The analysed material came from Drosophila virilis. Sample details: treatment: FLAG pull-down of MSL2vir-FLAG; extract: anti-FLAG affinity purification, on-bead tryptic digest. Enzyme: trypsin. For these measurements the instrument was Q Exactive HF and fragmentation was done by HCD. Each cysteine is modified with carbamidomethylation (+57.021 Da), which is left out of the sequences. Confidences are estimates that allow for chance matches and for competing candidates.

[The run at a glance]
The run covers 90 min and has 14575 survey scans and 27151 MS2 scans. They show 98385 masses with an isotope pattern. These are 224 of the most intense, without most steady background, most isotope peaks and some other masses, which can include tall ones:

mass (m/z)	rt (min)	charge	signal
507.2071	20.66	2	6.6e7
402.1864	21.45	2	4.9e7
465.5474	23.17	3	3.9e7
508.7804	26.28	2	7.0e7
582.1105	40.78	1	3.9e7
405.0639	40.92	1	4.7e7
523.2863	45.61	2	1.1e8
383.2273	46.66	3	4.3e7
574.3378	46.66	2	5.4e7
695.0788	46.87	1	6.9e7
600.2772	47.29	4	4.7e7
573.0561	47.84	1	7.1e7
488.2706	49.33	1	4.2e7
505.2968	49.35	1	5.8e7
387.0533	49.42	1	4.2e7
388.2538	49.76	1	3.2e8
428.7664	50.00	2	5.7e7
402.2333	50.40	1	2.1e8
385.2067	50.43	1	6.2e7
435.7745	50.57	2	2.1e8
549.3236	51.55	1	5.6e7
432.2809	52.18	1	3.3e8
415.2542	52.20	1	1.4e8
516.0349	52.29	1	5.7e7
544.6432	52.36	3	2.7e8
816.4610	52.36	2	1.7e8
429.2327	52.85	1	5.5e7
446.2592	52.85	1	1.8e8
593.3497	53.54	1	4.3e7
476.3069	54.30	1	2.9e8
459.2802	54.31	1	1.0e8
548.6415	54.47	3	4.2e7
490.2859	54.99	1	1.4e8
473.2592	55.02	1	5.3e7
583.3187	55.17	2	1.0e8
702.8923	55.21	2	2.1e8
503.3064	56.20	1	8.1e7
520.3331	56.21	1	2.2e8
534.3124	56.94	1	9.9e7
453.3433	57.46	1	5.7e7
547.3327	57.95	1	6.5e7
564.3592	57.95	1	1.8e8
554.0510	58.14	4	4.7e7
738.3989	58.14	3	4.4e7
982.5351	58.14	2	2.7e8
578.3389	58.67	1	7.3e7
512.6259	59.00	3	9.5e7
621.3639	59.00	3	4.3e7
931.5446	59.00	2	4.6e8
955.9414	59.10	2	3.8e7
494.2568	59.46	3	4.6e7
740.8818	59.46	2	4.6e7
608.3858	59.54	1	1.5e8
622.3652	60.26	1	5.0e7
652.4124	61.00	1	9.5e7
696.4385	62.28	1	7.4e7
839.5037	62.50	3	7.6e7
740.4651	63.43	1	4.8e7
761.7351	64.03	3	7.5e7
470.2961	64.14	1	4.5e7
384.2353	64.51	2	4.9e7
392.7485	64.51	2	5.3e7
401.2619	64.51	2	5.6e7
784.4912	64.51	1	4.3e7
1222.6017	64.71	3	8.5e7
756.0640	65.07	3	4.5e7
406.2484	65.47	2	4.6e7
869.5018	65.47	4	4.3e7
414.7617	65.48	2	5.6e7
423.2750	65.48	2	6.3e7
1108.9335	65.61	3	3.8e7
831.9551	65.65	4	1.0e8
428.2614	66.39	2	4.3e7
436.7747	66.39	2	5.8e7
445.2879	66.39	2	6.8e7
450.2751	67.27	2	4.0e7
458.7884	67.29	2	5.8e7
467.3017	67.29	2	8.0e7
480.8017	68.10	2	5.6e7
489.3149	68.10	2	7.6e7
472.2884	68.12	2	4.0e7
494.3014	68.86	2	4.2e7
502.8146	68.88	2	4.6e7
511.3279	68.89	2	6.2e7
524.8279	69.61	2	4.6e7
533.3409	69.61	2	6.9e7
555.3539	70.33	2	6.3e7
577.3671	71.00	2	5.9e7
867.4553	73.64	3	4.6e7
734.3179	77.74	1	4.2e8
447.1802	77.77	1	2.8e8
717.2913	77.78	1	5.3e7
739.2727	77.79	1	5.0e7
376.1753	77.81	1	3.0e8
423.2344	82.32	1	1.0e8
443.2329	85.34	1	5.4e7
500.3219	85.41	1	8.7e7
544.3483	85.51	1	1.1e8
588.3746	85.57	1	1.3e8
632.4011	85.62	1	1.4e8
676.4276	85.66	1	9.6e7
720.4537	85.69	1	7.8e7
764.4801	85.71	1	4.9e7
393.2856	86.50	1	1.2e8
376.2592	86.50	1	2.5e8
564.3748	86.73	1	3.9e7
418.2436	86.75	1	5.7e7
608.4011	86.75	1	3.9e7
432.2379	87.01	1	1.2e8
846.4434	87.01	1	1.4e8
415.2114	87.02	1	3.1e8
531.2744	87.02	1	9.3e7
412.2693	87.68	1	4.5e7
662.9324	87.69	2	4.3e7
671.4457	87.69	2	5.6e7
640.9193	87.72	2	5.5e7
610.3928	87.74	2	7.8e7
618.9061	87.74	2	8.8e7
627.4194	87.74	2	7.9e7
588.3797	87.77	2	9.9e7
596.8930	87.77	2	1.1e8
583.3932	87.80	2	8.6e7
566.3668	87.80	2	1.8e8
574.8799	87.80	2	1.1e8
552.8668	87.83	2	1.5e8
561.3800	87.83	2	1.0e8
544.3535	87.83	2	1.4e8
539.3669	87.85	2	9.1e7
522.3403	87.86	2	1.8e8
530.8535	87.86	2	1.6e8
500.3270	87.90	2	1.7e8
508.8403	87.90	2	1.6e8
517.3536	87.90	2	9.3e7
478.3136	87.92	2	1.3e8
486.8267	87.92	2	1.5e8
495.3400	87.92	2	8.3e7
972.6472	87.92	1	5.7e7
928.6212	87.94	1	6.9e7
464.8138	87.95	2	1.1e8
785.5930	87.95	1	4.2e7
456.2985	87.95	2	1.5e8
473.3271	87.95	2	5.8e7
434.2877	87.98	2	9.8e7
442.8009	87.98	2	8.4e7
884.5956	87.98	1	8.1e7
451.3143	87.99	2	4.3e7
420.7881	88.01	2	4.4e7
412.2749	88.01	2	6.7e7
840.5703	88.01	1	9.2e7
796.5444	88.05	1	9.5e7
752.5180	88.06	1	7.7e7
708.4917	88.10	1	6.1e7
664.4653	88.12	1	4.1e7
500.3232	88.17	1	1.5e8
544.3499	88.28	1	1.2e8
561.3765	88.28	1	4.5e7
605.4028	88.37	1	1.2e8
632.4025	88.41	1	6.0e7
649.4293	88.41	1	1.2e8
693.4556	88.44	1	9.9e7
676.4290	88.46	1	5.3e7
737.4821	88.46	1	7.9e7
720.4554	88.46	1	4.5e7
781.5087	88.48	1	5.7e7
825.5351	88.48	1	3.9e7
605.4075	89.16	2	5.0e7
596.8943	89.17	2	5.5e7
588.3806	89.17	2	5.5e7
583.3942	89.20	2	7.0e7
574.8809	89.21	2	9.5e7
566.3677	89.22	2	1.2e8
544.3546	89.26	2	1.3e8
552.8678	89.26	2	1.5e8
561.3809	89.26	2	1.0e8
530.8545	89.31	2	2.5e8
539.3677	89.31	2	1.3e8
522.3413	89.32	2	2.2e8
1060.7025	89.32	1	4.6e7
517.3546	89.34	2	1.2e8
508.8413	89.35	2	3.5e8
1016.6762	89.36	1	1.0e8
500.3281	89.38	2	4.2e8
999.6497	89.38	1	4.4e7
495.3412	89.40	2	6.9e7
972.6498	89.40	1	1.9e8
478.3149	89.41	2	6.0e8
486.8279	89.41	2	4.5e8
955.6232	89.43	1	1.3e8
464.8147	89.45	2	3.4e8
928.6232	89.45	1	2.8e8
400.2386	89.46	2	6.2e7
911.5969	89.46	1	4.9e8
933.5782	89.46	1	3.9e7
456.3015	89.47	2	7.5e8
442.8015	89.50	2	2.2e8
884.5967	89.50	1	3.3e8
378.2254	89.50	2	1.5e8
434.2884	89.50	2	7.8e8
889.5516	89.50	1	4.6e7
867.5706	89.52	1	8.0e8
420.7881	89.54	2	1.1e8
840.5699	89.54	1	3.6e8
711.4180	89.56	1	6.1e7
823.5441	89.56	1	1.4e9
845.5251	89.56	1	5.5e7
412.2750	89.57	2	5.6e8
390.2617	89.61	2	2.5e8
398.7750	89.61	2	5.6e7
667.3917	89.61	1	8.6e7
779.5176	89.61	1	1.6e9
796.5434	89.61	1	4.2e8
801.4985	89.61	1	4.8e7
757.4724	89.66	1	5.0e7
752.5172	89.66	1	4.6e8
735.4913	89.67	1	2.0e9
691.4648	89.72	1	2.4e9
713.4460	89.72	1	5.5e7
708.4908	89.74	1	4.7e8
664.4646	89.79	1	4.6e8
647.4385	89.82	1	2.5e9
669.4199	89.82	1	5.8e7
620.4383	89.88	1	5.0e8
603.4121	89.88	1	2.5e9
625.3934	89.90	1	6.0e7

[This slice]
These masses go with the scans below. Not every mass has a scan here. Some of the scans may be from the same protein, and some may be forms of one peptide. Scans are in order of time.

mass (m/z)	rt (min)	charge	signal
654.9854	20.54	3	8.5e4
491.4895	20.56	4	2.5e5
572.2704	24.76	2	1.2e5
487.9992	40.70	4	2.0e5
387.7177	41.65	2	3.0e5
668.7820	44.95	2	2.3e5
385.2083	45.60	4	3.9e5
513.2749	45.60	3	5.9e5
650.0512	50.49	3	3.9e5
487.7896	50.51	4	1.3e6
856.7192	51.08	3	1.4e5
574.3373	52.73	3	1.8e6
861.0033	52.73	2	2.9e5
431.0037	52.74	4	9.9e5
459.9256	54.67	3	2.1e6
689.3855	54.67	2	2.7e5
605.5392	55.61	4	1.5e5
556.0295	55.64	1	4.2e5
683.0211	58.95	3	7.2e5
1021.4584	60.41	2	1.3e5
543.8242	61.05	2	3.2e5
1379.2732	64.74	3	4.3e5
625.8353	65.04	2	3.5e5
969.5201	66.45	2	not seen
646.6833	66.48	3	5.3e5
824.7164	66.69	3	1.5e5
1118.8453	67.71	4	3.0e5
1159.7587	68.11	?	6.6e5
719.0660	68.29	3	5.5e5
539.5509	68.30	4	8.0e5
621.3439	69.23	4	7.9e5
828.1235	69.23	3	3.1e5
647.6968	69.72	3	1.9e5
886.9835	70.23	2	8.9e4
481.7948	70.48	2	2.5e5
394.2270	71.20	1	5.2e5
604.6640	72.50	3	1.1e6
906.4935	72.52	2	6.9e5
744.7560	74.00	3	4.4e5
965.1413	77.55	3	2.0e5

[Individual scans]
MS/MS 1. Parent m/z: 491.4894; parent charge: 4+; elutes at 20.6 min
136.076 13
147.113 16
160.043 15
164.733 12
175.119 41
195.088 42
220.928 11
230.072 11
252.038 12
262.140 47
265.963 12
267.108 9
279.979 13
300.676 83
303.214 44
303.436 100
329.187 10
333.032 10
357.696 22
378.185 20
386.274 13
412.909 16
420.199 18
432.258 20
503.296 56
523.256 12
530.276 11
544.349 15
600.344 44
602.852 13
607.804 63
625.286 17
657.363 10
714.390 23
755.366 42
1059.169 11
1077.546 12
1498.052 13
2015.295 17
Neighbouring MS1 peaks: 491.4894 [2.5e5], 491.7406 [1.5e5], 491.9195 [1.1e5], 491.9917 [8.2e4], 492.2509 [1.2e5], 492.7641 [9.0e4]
Hits:
  HGPQKQNEGASDGGPAEKR (confidence 0.99)
Matched peaks: 175.119 -> y1, 303.214 -> y2, 432.258 -> y3, 503.296 -> y4, 600.344 -> y5, 300.676 -> y5^2+, 657.363 -> y6, 329.187 -> y6^2+, 714.390 -> y7, 357.696 -> y7^2+, 195.088 -> b2, 420.199 -> b4, 625.286 -> b12^2+, 530.276 -> b5-H2O

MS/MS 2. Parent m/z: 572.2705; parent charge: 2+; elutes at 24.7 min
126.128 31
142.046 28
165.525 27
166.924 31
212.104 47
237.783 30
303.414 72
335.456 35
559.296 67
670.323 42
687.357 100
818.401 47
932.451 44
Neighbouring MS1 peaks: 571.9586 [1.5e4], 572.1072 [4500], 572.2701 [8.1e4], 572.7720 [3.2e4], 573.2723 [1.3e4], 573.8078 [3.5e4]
Hits:
  GGPNMQQQQR (confidence 0.90)
Matched peaks: 559.296 -> y4, 687.357 -> y5, 818.401 -> y6, 932.451 -> y7, 212.104 -> b3, 670.323 -> y5-NH3

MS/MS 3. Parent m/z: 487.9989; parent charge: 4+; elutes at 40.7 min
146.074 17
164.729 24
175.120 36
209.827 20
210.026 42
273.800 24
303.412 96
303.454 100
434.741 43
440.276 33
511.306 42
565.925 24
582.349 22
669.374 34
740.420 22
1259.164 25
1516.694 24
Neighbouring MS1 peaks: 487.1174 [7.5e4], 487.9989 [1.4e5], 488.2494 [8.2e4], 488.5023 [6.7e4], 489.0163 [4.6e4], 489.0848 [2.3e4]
Hits:
  KLDHQQAMEGAASAAHKR (confidence 0.90)
Matched peaks: 175.120 -> y1, 440.276 -> y3, 511.306 -> y4, 582.349 -> y5, 669.374 -> y6, 740.420 -> y7, 434.741 -> y9^2+

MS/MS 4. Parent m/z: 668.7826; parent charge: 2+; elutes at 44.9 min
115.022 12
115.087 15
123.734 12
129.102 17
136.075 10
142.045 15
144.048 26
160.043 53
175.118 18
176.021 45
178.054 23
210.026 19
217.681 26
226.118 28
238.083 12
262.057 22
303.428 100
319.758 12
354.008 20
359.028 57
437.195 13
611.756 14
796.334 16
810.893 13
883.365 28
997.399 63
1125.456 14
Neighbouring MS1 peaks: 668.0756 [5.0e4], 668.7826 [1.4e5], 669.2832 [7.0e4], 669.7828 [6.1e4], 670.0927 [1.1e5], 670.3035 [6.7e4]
Hits:
  GGPQNSNNMMMR (confidence 0.99)
Matched peaks: 175.118 -> y1, 437.195 -> y3, 796.334 -> y6, 883.365 -> y7, 997.399 -> y8, 1125.456 -> y9, 611.756 -> y10^2+

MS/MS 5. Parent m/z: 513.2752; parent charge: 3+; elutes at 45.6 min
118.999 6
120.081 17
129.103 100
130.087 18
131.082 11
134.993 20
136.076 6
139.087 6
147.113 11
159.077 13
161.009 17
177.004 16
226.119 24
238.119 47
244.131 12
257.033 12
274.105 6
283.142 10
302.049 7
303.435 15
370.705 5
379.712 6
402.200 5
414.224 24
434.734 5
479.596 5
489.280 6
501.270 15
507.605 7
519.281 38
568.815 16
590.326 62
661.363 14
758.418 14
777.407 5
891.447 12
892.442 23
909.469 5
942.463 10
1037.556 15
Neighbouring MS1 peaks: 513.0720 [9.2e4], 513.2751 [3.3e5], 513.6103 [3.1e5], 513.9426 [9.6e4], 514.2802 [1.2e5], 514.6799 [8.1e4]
Hits:
  TGDKVPNRVYFNK (confidence 0.99)
Matched peaks: 147.113 -> y1, 131.082 -> y2^2+, 1037.556 -> y8, 519.281 -> y8^2+, 568.815 -> y9^2+, 479.596 -> y12^3+, 159.077 -> b2, 274.105 -> b3, 402.200 -> b4, 501.270 -> b5, 434.734 -> b8^2+, 129.103 -> y1-H2O, 130.087 -> y1-NH3, 244.131 -> y2-NH3, 507.605 -> precursor-NH3^3+, 777.407 -> int. PNRVYF, 120.081 -> imm. F, 136.076 -> imm. Y

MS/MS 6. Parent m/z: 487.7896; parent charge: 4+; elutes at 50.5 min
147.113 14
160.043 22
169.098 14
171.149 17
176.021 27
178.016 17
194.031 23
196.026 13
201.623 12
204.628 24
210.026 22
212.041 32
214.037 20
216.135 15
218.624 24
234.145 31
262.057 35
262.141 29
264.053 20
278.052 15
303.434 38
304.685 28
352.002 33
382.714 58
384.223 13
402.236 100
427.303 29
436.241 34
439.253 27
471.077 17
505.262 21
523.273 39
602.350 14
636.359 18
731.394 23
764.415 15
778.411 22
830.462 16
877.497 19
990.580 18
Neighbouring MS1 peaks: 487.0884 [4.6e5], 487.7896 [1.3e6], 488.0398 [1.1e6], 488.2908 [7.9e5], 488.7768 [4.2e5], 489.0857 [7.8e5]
Hits:
  ARAHSIQIIKVESIPASK (confidence 0.99)
Matched peaks: 147.113 -> y1, 234.145 -> y2, 402.236 -> y4, 201.623 -> y4^2+, 602.350 -> y6, 731.394 -> y7, 830.462 -> y8, 436.241 -> b4, 218.624 -> b4^2+, 523.273 -> b5, 262.141 -> b5^2+, 636.359 -> b6, 764.415 -> b7, 382.714 -> b7^2+, 877.497 -> b8, 439.253 -> b8^2+, 990.580 -> b9, 216.135 -> y2-H2O, 384.223 -> y4-H2O, 505.262 -> b5-H2O, 169.098 -> int. PA

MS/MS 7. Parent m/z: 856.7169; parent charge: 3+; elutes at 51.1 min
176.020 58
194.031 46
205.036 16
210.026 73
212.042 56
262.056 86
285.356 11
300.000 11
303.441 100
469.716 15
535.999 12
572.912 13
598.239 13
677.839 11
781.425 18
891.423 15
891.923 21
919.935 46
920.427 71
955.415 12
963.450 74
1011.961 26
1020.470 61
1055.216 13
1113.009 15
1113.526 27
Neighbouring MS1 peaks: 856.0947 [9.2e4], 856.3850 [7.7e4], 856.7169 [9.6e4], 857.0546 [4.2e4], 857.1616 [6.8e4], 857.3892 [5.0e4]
Hits:
  GGGGGGGQNSGGGNNSQRGDDFFIAQR isolated at M+1 (confidence 0.60)
Matched peaks: 891.423 -> y16^2+, 919.935 -> y17^2+, 963.450 -> y18^2+, 1020.470 -> y19^2+, 1113.009 -> y21^2+, 1011.961 -> y19-NH3^2+, 891.923 -> y16^2+ 13C

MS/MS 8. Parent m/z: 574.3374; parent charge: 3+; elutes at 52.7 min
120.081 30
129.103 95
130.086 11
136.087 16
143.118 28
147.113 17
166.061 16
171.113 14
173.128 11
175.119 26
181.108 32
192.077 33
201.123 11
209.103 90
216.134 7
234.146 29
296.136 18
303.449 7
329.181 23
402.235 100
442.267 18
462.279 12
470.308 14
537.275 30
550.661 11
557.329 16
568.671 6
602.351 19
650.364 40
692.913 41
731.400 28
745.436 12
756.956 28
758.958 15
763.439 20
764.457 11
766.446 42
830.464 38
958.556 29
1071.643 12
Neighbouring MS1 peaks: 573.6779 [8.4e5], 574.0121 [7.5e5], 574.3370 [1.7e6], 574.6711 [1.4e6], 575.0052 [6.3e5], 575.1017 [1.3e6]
Compared with scan 6, this peptide measures about 227.14 Da lighter. Recurring here: scan 6's y1, y2, y4, y6, y7 and y8. Moved by the same mass: that scan's b4 to 209.103 (b2 here), b5 to 296.136 (b3 here), b7 to 537.275 (b5 here), b8 to 650.364 (b6 here), b9 to 763.439 (b7 here).
Hits:
  AHSIQIIKVESIPASK (confidence 0.99)
Matched peaks: 147.113 -> y1, 234.146 -> y2, 402.235 -> y4, 602.351 -> y6, 731.400 -> y7, 830.464 -> y8, 958.556 -> y9, 1071.643 -> y10, 756.956 -> y14^2+, 550.661 -> y15^3+, 209.103 -> b2, 296.136 -> b3, 537.275 -> b5, 650.364 -> b6, 763.439 -> b7, 129.103 -> y1-H2O, 130.086 -> y1-NH3, 216.134 -> y2-H2O, 745.436 -> b7-H2O, 181.108 -> a2, 173.128 -> int. SI-CO, 201.123 -> int. SI, 329.181 -> int. SIQ, 442.267 -> int. SIQI

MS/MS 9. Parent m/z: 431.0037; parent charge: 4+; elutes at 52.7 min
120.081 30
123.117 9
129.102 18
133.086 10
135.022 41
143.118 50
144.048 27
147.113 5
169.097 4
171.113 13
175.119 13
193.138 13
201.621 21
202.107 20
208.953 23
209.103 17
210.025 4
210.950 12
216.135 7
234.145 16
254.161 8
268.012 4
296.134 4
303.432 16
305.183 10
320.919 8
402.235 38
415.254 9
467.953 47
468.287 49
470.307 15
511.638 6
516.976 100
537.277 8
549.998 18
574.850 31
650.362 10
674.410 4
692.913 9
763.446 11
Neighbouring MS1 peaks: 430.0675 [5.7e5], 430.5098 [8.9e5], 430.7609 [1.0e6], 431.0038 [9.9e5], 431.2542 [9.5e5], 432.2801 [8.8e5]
The same neutral mass as scan 8, in a different charge state and at about the same time. Recurring here: that scan's b2, b3, b5, b6, b7, y1, y2 and y4.
Hits:
  AHSIQIIKVESIPASK (confidence 0.99)
Matched peaks: 147.113 -> y1, 234.145 -> y2, 305.183 -> y3, 402.235 -> y4, 201.621 -> y4^2+, 209.103 -> b2, 296.134 -> b3, 537.277 -> b5, 650.362 -> b6, 763.446 -> b7, 129.102 -> y1-H2O, 216.135 -> y2-H2O

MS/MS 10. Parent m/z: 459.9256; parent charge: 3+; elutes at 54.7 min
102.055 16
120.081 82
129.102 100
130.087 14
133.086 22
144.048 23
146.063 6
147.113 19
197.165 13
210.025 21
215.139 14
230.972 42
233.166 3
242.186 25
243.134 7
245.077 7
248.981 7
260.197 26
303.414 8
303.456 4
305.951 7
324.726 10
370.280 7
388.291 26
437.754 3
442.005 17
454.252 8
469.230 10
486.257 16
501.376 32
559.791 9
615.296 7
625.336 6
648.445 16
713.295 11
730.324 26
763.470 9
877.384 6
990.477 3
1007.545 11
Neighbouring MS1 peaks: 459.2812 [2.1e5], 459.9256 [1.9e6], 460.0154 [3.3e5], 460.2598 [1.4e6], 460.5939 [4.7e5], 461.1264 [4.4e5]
Hits:
  ELKDEYVLQLK (confidence 0.99)
Matched peaks: 147.113 -> y1, 260.197 -> y2, 763.470 -> y6, 1007.545 -> y8, 243.134 -> b2, 486.257 -> b4, 615.296 -> b5, 559.791 -> b9^2+, 129.102 -> y1-H2O, 130.087 -> y1-NH3, 242.186 -> y2-H2O, 437.754 -> y7-H2O^2+, 469.230 -> b4-NH3, 102.055 -> a1, 215.139 -> a2, 454.252 -> precursor-NH3^3+

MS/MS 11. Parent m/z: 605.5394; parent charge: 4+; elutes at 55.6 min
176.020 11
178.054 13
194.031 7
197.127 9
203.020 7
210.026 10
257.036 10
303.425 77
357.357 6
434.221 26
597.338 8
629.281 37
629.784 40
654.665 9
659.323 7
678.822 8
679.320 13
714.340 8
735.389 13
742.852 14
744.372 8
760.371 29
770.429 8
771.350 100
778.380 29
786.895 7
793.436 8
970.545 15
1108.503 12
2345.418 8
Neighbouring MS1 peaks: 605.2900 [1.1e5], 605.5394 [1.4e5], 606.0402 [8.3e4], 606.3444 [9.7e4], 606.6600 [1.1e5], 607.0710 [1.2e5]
Hits:
  EYRDLTVGGAVTQCYRDMGAR isolated at M+1 (confidence 0.90)
Matched peaks: 434.221 -> y4, 629.281 -> y10^2+, 678.822 -> y11^2+, 714.340 -> y12^2+, 742.852 -> y13^2+, 771.350 -> y14^2+, 778.380 -> b6, 659.323 -> b5-H2O, 760.371 -> b6-H2O, 629.784 -> y10^2+ 13C, 679.320 -> y11^2+ 13C

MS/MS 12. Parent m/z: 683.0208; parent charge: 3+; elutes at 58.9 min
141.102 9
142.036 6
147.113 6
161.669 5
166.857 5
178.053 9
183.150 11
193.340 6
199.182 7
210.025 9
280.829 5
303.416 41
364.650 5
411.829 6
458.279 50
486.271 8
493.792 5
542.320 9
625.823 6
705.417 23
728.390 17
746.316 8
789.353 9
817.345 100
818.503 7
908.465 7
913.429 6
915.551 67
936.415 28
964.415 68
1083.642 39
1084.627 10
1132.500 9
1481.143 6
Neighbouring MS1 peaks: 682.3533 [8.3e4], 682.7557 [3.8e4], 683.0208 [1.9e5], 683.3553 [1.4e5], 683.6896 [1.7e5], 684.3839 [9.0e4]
Hits: unassigned

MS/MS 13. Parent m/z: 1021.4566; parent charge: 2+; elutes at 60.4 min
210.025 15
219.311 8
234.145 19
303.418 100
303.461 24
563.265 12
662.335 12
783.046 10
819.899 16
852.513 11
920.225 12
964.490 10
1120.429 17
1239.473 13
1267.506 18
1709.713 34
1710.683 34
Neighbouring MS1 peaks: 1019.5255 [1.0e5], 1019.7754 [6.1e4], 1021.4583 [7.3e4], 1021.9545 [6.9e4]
Hits:
  [Acetyl]-MDDSREESQFIVDDVSK (confidence 0.90)
Matched peaks: 234.145 -> y2, 563.265 -> y5, 662.335 -> y6, 819.899 -> y14^2+, 1120.429 -> b9, 1267.506 -> b10, 1709.713 -> b14

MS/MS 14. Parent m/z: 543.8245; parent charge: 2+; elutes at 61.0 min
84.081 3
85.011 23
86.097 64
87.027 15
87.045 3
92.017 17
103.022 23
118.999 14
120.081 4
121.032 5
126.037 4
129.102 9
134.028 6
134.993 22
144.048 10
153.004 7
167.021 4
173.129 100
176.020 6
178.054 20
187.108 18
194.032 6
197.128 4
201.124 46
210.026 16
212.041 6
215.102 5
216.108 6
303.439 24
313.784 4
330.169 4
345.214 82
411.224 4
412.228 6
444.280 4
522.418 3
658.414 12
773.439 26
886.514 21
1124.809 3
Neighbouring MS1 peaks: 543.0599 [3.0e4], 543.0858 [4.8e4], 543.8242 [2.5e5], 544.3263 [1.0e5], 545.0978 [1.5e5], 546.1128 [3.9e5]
Hits:
  SLLDITVPTK (confidence 0.99)
Matched peaks: 345.214 -> y3, 444.280 -> y4, 658.414 -> y6, 773.439 -> y7, 886.514 -> y8, 201.124 -> b2, 129.102 -> y1-H2O, 411.224 -> b4-H2O, 173.129 -> a2, 197.128 -> int. VP, 84.081 -> imm. K-NH3, 86.097 -> imm. L/I

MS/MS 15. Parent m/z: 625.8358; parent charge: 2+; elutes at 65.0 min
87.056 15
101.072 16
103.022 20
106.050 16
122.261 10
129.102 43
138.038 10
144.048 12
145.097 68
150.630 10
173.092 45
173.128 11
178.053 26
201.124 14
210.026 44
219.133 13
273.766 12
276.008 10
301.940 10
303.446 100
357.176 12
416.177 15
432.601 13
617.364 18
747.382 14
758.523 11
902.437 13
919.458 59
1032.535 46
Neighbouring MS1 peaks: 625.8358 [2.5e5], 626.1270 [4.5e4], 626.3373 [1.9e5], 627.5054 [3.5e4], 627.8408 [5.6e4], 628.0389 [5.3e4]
Hits:
  TANELFKDILS (confidence 0.99)
Matched peaks: 106.050 -> y1, 219.133 -> y2, 173.092 -> b2, 416.177 -> b4, 919.458 -> b8, 1032.535 -> b9, 201.124 -> y2-H2O, 902.437 -> b8-NH3, 145.097 -> a2, 357.176 -> int. NEL, 87.056 -> imm. N

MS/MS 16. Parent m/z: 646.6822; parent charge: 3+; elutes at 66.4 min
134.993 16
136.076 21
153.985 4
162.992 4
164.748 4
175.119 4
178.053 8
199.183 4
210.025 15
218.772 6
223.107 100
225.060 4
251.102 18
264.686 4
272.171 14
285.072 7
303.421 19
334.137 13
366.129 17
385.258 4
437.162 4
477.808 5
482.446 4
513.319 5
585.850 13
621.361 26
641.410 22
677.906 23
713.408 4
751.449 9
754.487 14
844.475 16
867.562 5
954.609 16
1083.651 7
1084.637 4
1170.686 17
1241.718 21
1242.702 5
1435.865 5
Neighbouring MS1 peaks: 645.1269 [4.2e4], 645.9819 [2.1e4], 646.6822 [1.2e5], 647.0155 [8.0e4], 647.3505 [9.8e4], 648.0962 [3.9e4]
Hits:
  SYDAFLASESLIKQIPR (confidence 0.99)
Matched peaks: 175.119 -> y1, 272.171 -> y2, 385.258 -> y3, 513.319 -> y4, 641.410 -> y5, 754.487 -> y6, 954.609 -> y8, 477.808 -> y8^2+, 1083.651 -> y9, 1170.686 -> y10, 585.850 -> y10^2+, 1241.718 -> y11, 621.361 -> y11^2+, 677.906 -> y12^2+, 751.449 -> y13^2+, 844.475 -> y15^2+, 251.102 -> b2, 366.129 -> b3, 437.162 -> b4, 223.107 -> a2, 334.137 -> int. DAF, 136.076 -> imm. Y

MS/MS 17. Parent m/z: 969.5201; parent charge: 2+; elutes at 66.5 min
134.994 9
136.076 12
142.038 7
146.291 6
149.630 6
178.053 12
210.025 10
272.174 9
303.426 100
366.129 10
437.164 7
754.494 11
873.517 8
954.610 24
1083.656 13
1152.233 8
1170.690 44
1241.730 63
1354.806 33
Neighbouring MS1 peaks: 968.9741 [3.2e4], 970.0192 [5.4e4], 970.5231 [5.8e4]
The same neutral mass as scan 16, in a different charge state and at about the same time. Shared peaks include that scan's b3, b4, y2, y6, y8, y9, y10 and y11.
Hits:
  SYDAFLASESLIKQIPR (confidence 0.99)
Matched peaks: 272.174 -> y2, 754.494 -> y6, 954.610 -> y8, 1083.656 -> y9, 1170.690 -> y10, 1241.730 -> y11, 1354.806 -> y12, 366.129 -> b3, 437.164 -> b4, 136.076 -> imm. Y

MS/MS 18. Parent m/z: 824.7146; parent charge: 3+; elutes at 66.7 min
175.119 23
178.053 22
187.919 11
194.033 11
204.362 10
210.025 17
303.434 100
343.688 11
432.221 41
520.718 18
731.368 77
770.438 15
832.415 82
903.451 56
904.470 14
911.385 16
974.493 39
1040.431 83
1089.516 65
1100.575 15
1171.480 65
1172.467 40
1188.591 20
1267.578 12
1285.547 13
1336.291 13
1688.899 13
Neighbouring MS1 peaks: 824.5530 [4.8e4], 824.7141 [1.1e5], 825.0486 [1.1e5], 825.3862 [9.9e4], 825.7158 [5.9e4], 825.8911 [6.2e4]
Hits:
  SAHANTDDVEMLVDAATGIEGAER (confidence 0.90)
Matched peaks: 175.119 -> y1, 432.221 -> y4, 731.368 -> y7, 832.415 -> y8, 903.451 -> y9, 974.493 -> y10, 1089.516 -> y11, 1188.591 -> y12, 911.385 -> b9, 1040.431 -> b10, 520.718 -> b10^2+, 1171.480 -> b11

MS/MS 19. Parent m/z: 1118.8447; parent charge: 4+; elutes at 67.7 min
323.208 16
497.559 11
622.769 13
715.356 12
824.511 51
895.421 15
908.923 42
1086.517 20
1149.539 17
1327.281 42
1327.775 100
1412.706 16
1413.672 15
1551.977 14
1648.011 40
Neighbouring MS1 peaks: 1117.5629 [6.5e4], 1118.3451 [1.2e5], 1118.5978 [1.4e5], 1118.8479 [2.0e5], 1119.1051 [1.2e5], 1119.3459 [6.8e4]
Hits:
  IVPRDCGCKPCICTVPEVSSVFIFPPKPKDVLTITLTPK isolated at M+3 (confidence 0.60)
Matched peaks: 1648.011 -> y15, 824.511 -> y15^2+, 1327.281 -> y24^2+, 1086.517 -> b9, 908.923 -> b15^2+, 1149.539 -> b20-H2O^2+, 323.208 -> int. PPK, 1327.775 -> y24^2+ 13C

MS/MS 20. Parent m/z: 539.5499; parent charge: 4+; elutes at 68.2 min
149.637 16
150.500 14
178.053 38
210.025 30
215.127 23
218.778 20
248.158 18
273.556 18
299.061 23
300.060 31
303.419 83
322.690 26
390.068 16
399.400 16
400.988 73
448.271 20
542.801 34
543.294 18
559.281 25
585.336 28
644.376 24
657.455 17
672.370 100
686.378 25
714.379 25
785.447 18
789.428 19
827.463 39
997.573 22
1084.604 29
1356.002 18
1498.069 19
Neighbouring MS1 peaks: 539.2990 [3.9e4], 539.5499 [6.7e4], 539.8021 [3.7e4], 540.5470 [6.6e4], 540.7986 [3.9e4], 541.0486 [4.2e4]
Hits:
  VSRDTLLEGVSGILEHSLTK isolated at M+1 (confidence 0.99)
Matched peaks: 248.158 -> y2, 448.271 -> y4, 585.336 -> y5, 714.379 -> y6, 827.463 -> y7, 997.573 -> y9, 1084.604 -> y10, 542.801 -> y10^2+, 559.281 -> b5, 672.370 -> b6, 785.447 -> b7, 644.376 -> a6

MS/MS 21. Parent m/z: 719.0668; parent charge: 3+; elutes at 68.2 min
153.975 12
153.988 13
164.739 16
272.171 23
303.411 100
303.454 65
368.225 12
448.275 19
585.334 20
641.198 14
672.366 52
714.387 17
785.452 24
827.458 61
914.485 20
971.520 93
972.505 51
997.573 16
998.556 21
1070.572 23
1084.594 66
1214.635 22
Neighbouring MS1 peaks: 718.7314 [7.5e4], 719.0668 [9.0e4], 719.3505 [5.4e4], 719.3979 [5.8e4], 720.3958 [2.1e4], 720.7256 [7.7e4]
Hits:
  VSRDTLLEGVSGILEHSLTK isolated at M+1 (confidence 0.99)
Matched peaks: 448.275 -> y4, 585.334 -> y5, 714.387 -> y6, 827.458 -> y7, 997.573 -> y9, 1084.594 -> y10, 672.366 -> b6, 785.452 -> b7, 914.485 -> b8, 971.520 -> b9, 1070.572 -> b10, 1214.635 -> b12

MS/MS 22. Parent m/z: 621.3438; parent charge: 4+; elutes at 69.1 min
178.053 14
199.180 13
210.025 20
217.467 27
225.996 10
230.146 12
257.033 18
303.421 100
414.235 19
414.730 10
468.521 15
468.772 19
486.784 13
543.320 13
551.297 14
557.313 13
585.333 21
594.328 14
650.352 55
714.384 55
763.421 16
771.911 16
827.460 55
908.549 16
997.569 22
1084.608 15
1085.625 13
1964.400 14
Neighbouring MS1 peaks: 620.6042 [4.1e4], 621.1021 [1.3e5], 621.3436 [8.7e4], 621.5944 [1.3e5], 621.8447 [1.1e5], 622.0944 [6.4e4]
Hits:
  [Acetyl]-ASKVSRDTLLEGVSGILEHSLTK (confidence 0.90)
Matched peaks: 585.333 -> y5, 714.384 -> y6, 827.460 -> y7, 414.235 -> y7^2+, 997.569 -> y9, 1084.608 -> y10, 557.313 -> b10^2+, 650.352 -> b12^2+, 771.911 -> b15^2+, 230.146 -> y2-H2O

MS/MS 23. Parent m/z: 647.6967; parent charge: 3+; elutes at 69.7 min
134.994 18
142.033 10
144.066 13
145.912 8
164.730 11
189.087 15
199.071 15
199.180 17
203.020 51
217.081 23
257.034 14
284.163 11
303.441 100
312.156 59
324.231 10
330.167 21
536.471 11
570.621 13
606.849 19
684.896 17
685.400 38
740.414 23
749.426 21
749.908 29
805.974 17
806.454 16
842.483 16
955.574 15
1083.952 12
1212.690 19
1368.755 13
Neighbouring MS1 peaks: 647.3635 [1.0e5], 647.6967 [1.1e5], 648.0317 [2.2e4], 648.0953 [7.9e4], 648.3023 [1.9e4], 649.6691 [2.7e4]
Hits:
  DTLLEGVSGILEHSLTKK isolated at M+1 (confidence 0.90)
Matched peaks: 842.483 -> y7, 955.574 -> y8, 1212.690 -> y11, 606.849 -> y11^2+, 684.896 -> y13^2+, 749.426 -> y14^2+, 805.974 -> y15^2+, 217.081 -> b2, 330.167 -> b3, 740.414 -> y14-H2O^2+, 199.071 -> b2-H2O, 312.156 -> b3-H2O, 189.087 -> a2, 685.400 -> y13^2+ 13C

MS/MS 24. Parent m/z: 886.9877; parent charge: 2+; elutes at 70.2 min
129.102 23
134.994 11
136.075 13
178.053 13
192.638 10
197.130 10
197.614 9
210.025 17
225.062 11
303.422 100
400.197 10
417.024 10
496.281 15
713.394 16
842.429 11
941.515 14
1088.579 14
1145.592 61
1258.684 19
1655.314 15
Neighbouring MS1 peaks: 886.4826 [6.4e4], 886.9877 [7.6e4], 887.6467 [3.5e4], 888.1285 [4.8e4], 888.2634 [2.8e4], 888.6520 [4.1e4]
Hits:
  ALESLIGFVEAPQLER isolated at M+1 (confidence 0.90)
Matched peaks: 713.394 -> y6, 842.429 -> y7, 941.515 -> y8, 1088.579 -> y9, 1145.592 -> y10, 1258.684 -> y11, 496.281 -> b5-H2O

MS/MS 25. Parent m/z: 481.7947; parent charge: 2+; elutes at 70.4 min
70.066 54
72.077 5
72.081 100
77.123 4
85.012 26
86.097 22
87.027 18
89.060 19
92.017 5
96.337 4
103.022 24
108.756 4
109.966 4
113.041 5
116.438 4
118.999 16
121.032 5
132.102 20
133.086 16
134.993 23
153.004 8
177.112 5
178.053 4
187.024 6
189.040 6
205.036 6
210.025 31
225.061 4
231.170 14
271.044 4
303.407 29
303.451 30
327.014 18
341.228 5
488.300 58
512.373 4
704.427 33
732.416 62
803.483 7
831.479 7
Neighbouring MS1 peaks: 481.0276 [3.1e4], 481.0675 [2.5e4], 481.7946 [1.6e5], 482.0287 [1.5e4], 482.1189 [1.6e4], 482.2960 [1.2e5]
Hits:
  RAIFPFVL (confidence 0.95)
Matched peaks: 132.102 -> y1, 231.170 -> y2, 341.228 -> b3, 488.300 -> b4, 732.416 -> b6, 831.479 -> b7, 704.427 -> a6, 70.066 -> imm. P, 72.081 -> imm. V, 86.097 -> imm. L/I

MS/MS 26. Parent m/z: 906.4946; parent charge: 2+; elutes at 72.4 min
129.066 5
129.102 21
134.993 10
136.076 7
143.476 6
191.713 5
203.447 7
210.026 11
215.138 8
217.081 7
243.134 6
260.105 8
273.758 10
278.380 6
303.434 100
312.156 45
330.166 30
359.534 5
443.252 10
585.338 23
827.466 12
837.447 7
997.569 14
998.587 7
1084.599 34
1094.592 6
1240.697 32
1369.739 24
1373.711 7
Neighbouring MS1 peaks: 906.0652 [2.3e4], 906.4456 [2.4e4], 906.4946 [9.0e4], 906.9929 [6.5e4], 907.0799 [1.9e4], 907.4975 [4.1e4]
Relative to scan 22, the neutral mass is about 670.37 Da lighter. Shared peaks include scan 22's y5, y7, y9 and y10.
Hits:
  DTLLEGVSGILEHSLTK (confidence 0.99)
Matched peaks: 585.338 -> y5, 827.466 -> y7, 997.569 -> y9, 1084.599 -> y10, 1240.697 -> y12, 1369.739 -> y13, 217.081 -> b2, 330.166 -> b3, 443.252 -> b4, 129.102 -> y1-H2O, 312.156 -> b3-H2O, 215.138 -> int. TL, 243.134 -> int. LE

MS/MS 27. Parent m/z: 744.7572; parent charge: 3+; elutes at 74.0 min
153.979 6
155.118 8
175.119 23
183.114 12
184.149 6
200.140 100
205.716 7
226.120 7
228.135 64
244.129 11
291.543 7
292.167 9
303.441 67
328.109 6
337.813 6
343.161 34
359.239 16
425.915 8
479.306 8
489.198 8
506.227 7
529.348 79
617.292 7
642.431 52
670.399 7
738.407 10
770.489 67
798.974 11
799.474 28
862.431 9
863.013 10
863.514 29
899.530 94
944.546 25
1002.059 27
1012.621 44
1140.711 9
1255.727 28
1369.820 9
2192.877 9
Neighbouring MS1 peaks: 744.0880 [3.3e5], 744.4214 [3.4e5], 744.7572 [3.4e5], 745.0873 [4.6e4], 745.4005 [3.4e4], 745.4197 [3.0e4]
Hits: unassigned
Some peaks fit a peptide that may have been co-isolated: NLDYKEVLDKLEQIGIAIR [z=3] - 175.119 -> y1, 228.135 -> b2, 343.161 -> b3, 359.239 -> y3, 506.227 -> b4, 529.348 -> y5, 642.431 -> y6, 770.489 -> y7, 862.431 -> b7, 899.530 -> y8, 1012.621 -> y9, 1140.711 -> y10

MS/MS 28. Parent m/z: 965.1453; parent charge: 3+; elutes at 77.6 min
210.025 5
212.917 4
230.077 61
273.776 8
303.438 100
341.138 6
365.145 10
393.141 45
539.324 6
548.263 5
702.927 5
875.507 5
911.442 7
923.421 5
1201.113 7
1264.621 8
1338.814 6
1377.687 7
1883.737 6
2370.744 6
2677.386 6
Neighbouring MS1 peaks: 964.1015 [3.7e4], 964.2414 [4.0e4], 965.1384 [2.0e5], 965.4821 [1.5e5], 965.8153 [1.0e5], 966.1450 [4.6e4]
Hits:
  DNYVPAVSALEQDIIDVDADTKEMLK isolated at M+1 (confidence 0.60)
Matched peaks: 1377.687 -> y12, 1201.113 -> y22^2+, 230.077 -> b2, 393.141 -> b3, 365.145 -> a3

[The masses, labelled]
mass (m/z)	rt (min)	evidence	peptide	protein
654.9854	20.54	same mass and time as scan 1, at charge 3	HGPQKQNEGASDGGPAEKR	Dvir\nonA
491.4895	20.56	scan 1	HGPQKQNEGASDGGPAEKR	Dvir\nonA
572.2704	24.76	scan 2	GGPNMQQQQR	Uncharacterized protein, isoform E (A0A0Q9WJN6)
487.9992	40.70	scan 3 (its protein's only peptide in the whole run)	KLDHQQAMEGAASAAHKR	CCAAT-binding factor domain-containing protein (B4LBB8) (rests on one peptide)
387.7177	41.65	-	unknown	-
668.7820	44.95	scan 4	GGPQNSNNMMMR	Uncharacterized protein, isoform E (A0A0Q9WJN6)
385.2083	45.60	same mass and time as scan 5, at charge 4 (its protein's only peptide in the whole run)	TGDKVPNRVYFNK	Sidoreflexin (B4LD29) (rests on one peptide)
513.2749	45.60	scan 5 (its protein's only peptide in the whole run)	TGDKVPNRVYFNK	Sidoreflexin (B4LD29) (rests on one peptide)
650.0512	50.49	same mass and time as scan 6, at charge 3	ARAHSIQIIKVESIPASK	60S ribosomal protein L18a (B4LQ31)
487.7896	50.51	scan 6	ARAHSIQIIKVESIPASK	60S ribosomal protein L18a (B4LQ31)
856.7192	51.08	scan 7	GGGGGGGQNSGGGNNSQRGDDFFIAQR isolated at M+1 (uncertain)	Dvir\nonA, if the peptide is right
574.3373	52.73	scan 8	AHSIQIIKVESIPASK	60S ribosomal protein L18a (B4LQ31)
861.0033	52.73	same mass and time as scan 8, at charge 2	AHSIQIIKVESIPASK	60S ribosomal protein L18a (B4LQ31)
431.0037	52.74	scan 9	AHSIQIIKVESIPASK	60S ribosomal protein L18a (B4LQ31)
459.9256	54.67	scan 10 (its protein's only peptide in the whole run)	ELKDEYVLQLK	Fat-like cadherin-related tumor suppressor homolog (B4LFN6) (rests on one peptide)
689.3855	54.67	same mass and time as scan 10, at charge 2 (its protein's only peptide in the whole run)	ELKDEYVLQLK	Fat-like cadherin-related tumor suppressor homolog (B4LFN6) (rests on one peptide)
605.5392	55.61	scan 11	EYRDLTVGGAVTQCYRDMGAR isolated at M+1	60S ribosomal protein L18a (B4LQ31)
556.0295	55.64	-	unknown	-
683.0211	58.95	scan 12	unknown	-
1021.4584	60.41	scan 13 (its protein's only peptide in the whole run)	[Acetyl]-MDDSREESQFIVDDVSK	Dynein light chain Tctex-type (B4M409) (rests on one peptide)
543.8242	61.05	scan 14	SLLDITVPTK	Translocon-associated protein subunit delta (B4LQ54)
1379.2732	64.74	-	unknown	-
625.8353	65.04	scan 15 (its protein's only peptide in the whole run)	TANELFKDILS	Nucleolar protein 9 (B4LMA6) (rests on one peptide)
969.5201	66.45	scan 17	SYDAFLASESLIKQIPR	Large ribosomal subunit protein uL1 (B4LDM3)
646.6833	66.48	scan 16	SYDAFLASESLIKQIPR	Large ribosomal subunit protein uL1 (B4LDM3)
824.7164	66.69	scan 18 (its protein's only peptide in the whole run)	SAHANTDDVEMLVDAATGIEGAER	K Homology domain-containing protein (B4M9Z7) (rests on one peptide)
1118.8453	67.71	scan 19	IVPRDCGCKPCICTVPEVSSVFIFPPKPKDVLTITLTPK isolated at M+3 (uncertain)	-
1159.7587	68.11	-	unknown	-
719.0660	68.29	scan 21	VSRDTLLEGVSGILEHSLTK isolated at M+1	Large ribosomal subunit protein uL1 (B4LDM3)
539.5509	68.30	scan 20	VSRDTLLEGVSGILEHSLTK isolated at M+1	Large ribosomal subunit protein uL1 (B4LDM3)
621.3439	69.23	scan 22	[Acetyl]-ASKVSRDTLLEGVSGILEHSLTK	Large ribosomal subunit protein uL1 (B4LDM3)
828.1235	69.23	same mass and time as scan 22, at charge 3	[Acetyl]-ASKVSRDTLLEGVSGILEHSLTK	Large ribosomal subunit protein uL1 (B4LDM3)
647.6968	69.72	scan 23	DTLLEGVSGILEHSLTKK isolated at M+1	Large ribosomal subunit protein uL1 (B4LDM3)
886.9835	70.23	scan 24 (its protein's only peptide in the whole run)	ALESLIGFVEAPQLER isolated at M+1	Nucleolar protein 9 (B4LMA6) (rests on one peptide)
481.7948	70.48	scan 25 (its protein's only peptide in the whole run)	RAIFPFVL	Uncharacterized protein (B4MGL8) (rests on one peptide)
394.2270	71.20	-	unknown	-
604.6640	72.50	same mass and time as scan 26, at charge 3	DTLLEGVSGILEHSLTK	Large ribosomal subunit protein uL1 (B4LDM3)
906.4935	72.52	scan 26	DTLLEGVSGILEHSLTK	Large ribosomal subunit protein uL1 (B4LDM3)
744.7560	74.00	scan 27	unknown	-
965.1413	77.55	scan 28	DNYVPAVSALEQDIIDVDADTKEMLK isolated at M+1 (uncertain)	Small ribosomal subunit protein eS17 (B4LHQ3), if the peptide is right

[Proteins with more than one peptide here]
- Scans 2 and 4: 2 peptides of Uncharacterized protein, isoform E (Dvir\GJ11489, A0A0Q9WJN6). These scans cover residues 277-286 and 354-365 of its 648 residues.
- Scans 6, 8, 9 and 11: 3 peptides of 60S ribosomal protein L18a (Dvir\GJ20900, B4LQ31). These scans cover residues 96-116 and 119-136 of its 177 residues.
- Scans 15 and 24: 2 peptides of Nucleolar protein 9 (Dvir\GJ21784, B4LMA6). These scans cover residues 90-105 and 658-668 of its 668 residues.
- Scans 16, 17, 20, 21, 22, 23 and 26: 5 peptides of Large ribosomal subunit protein uL1 (Dvir\GJ11814, B4LDM3). These scans cover residues 2-25 and 106-122 of its 217 residues.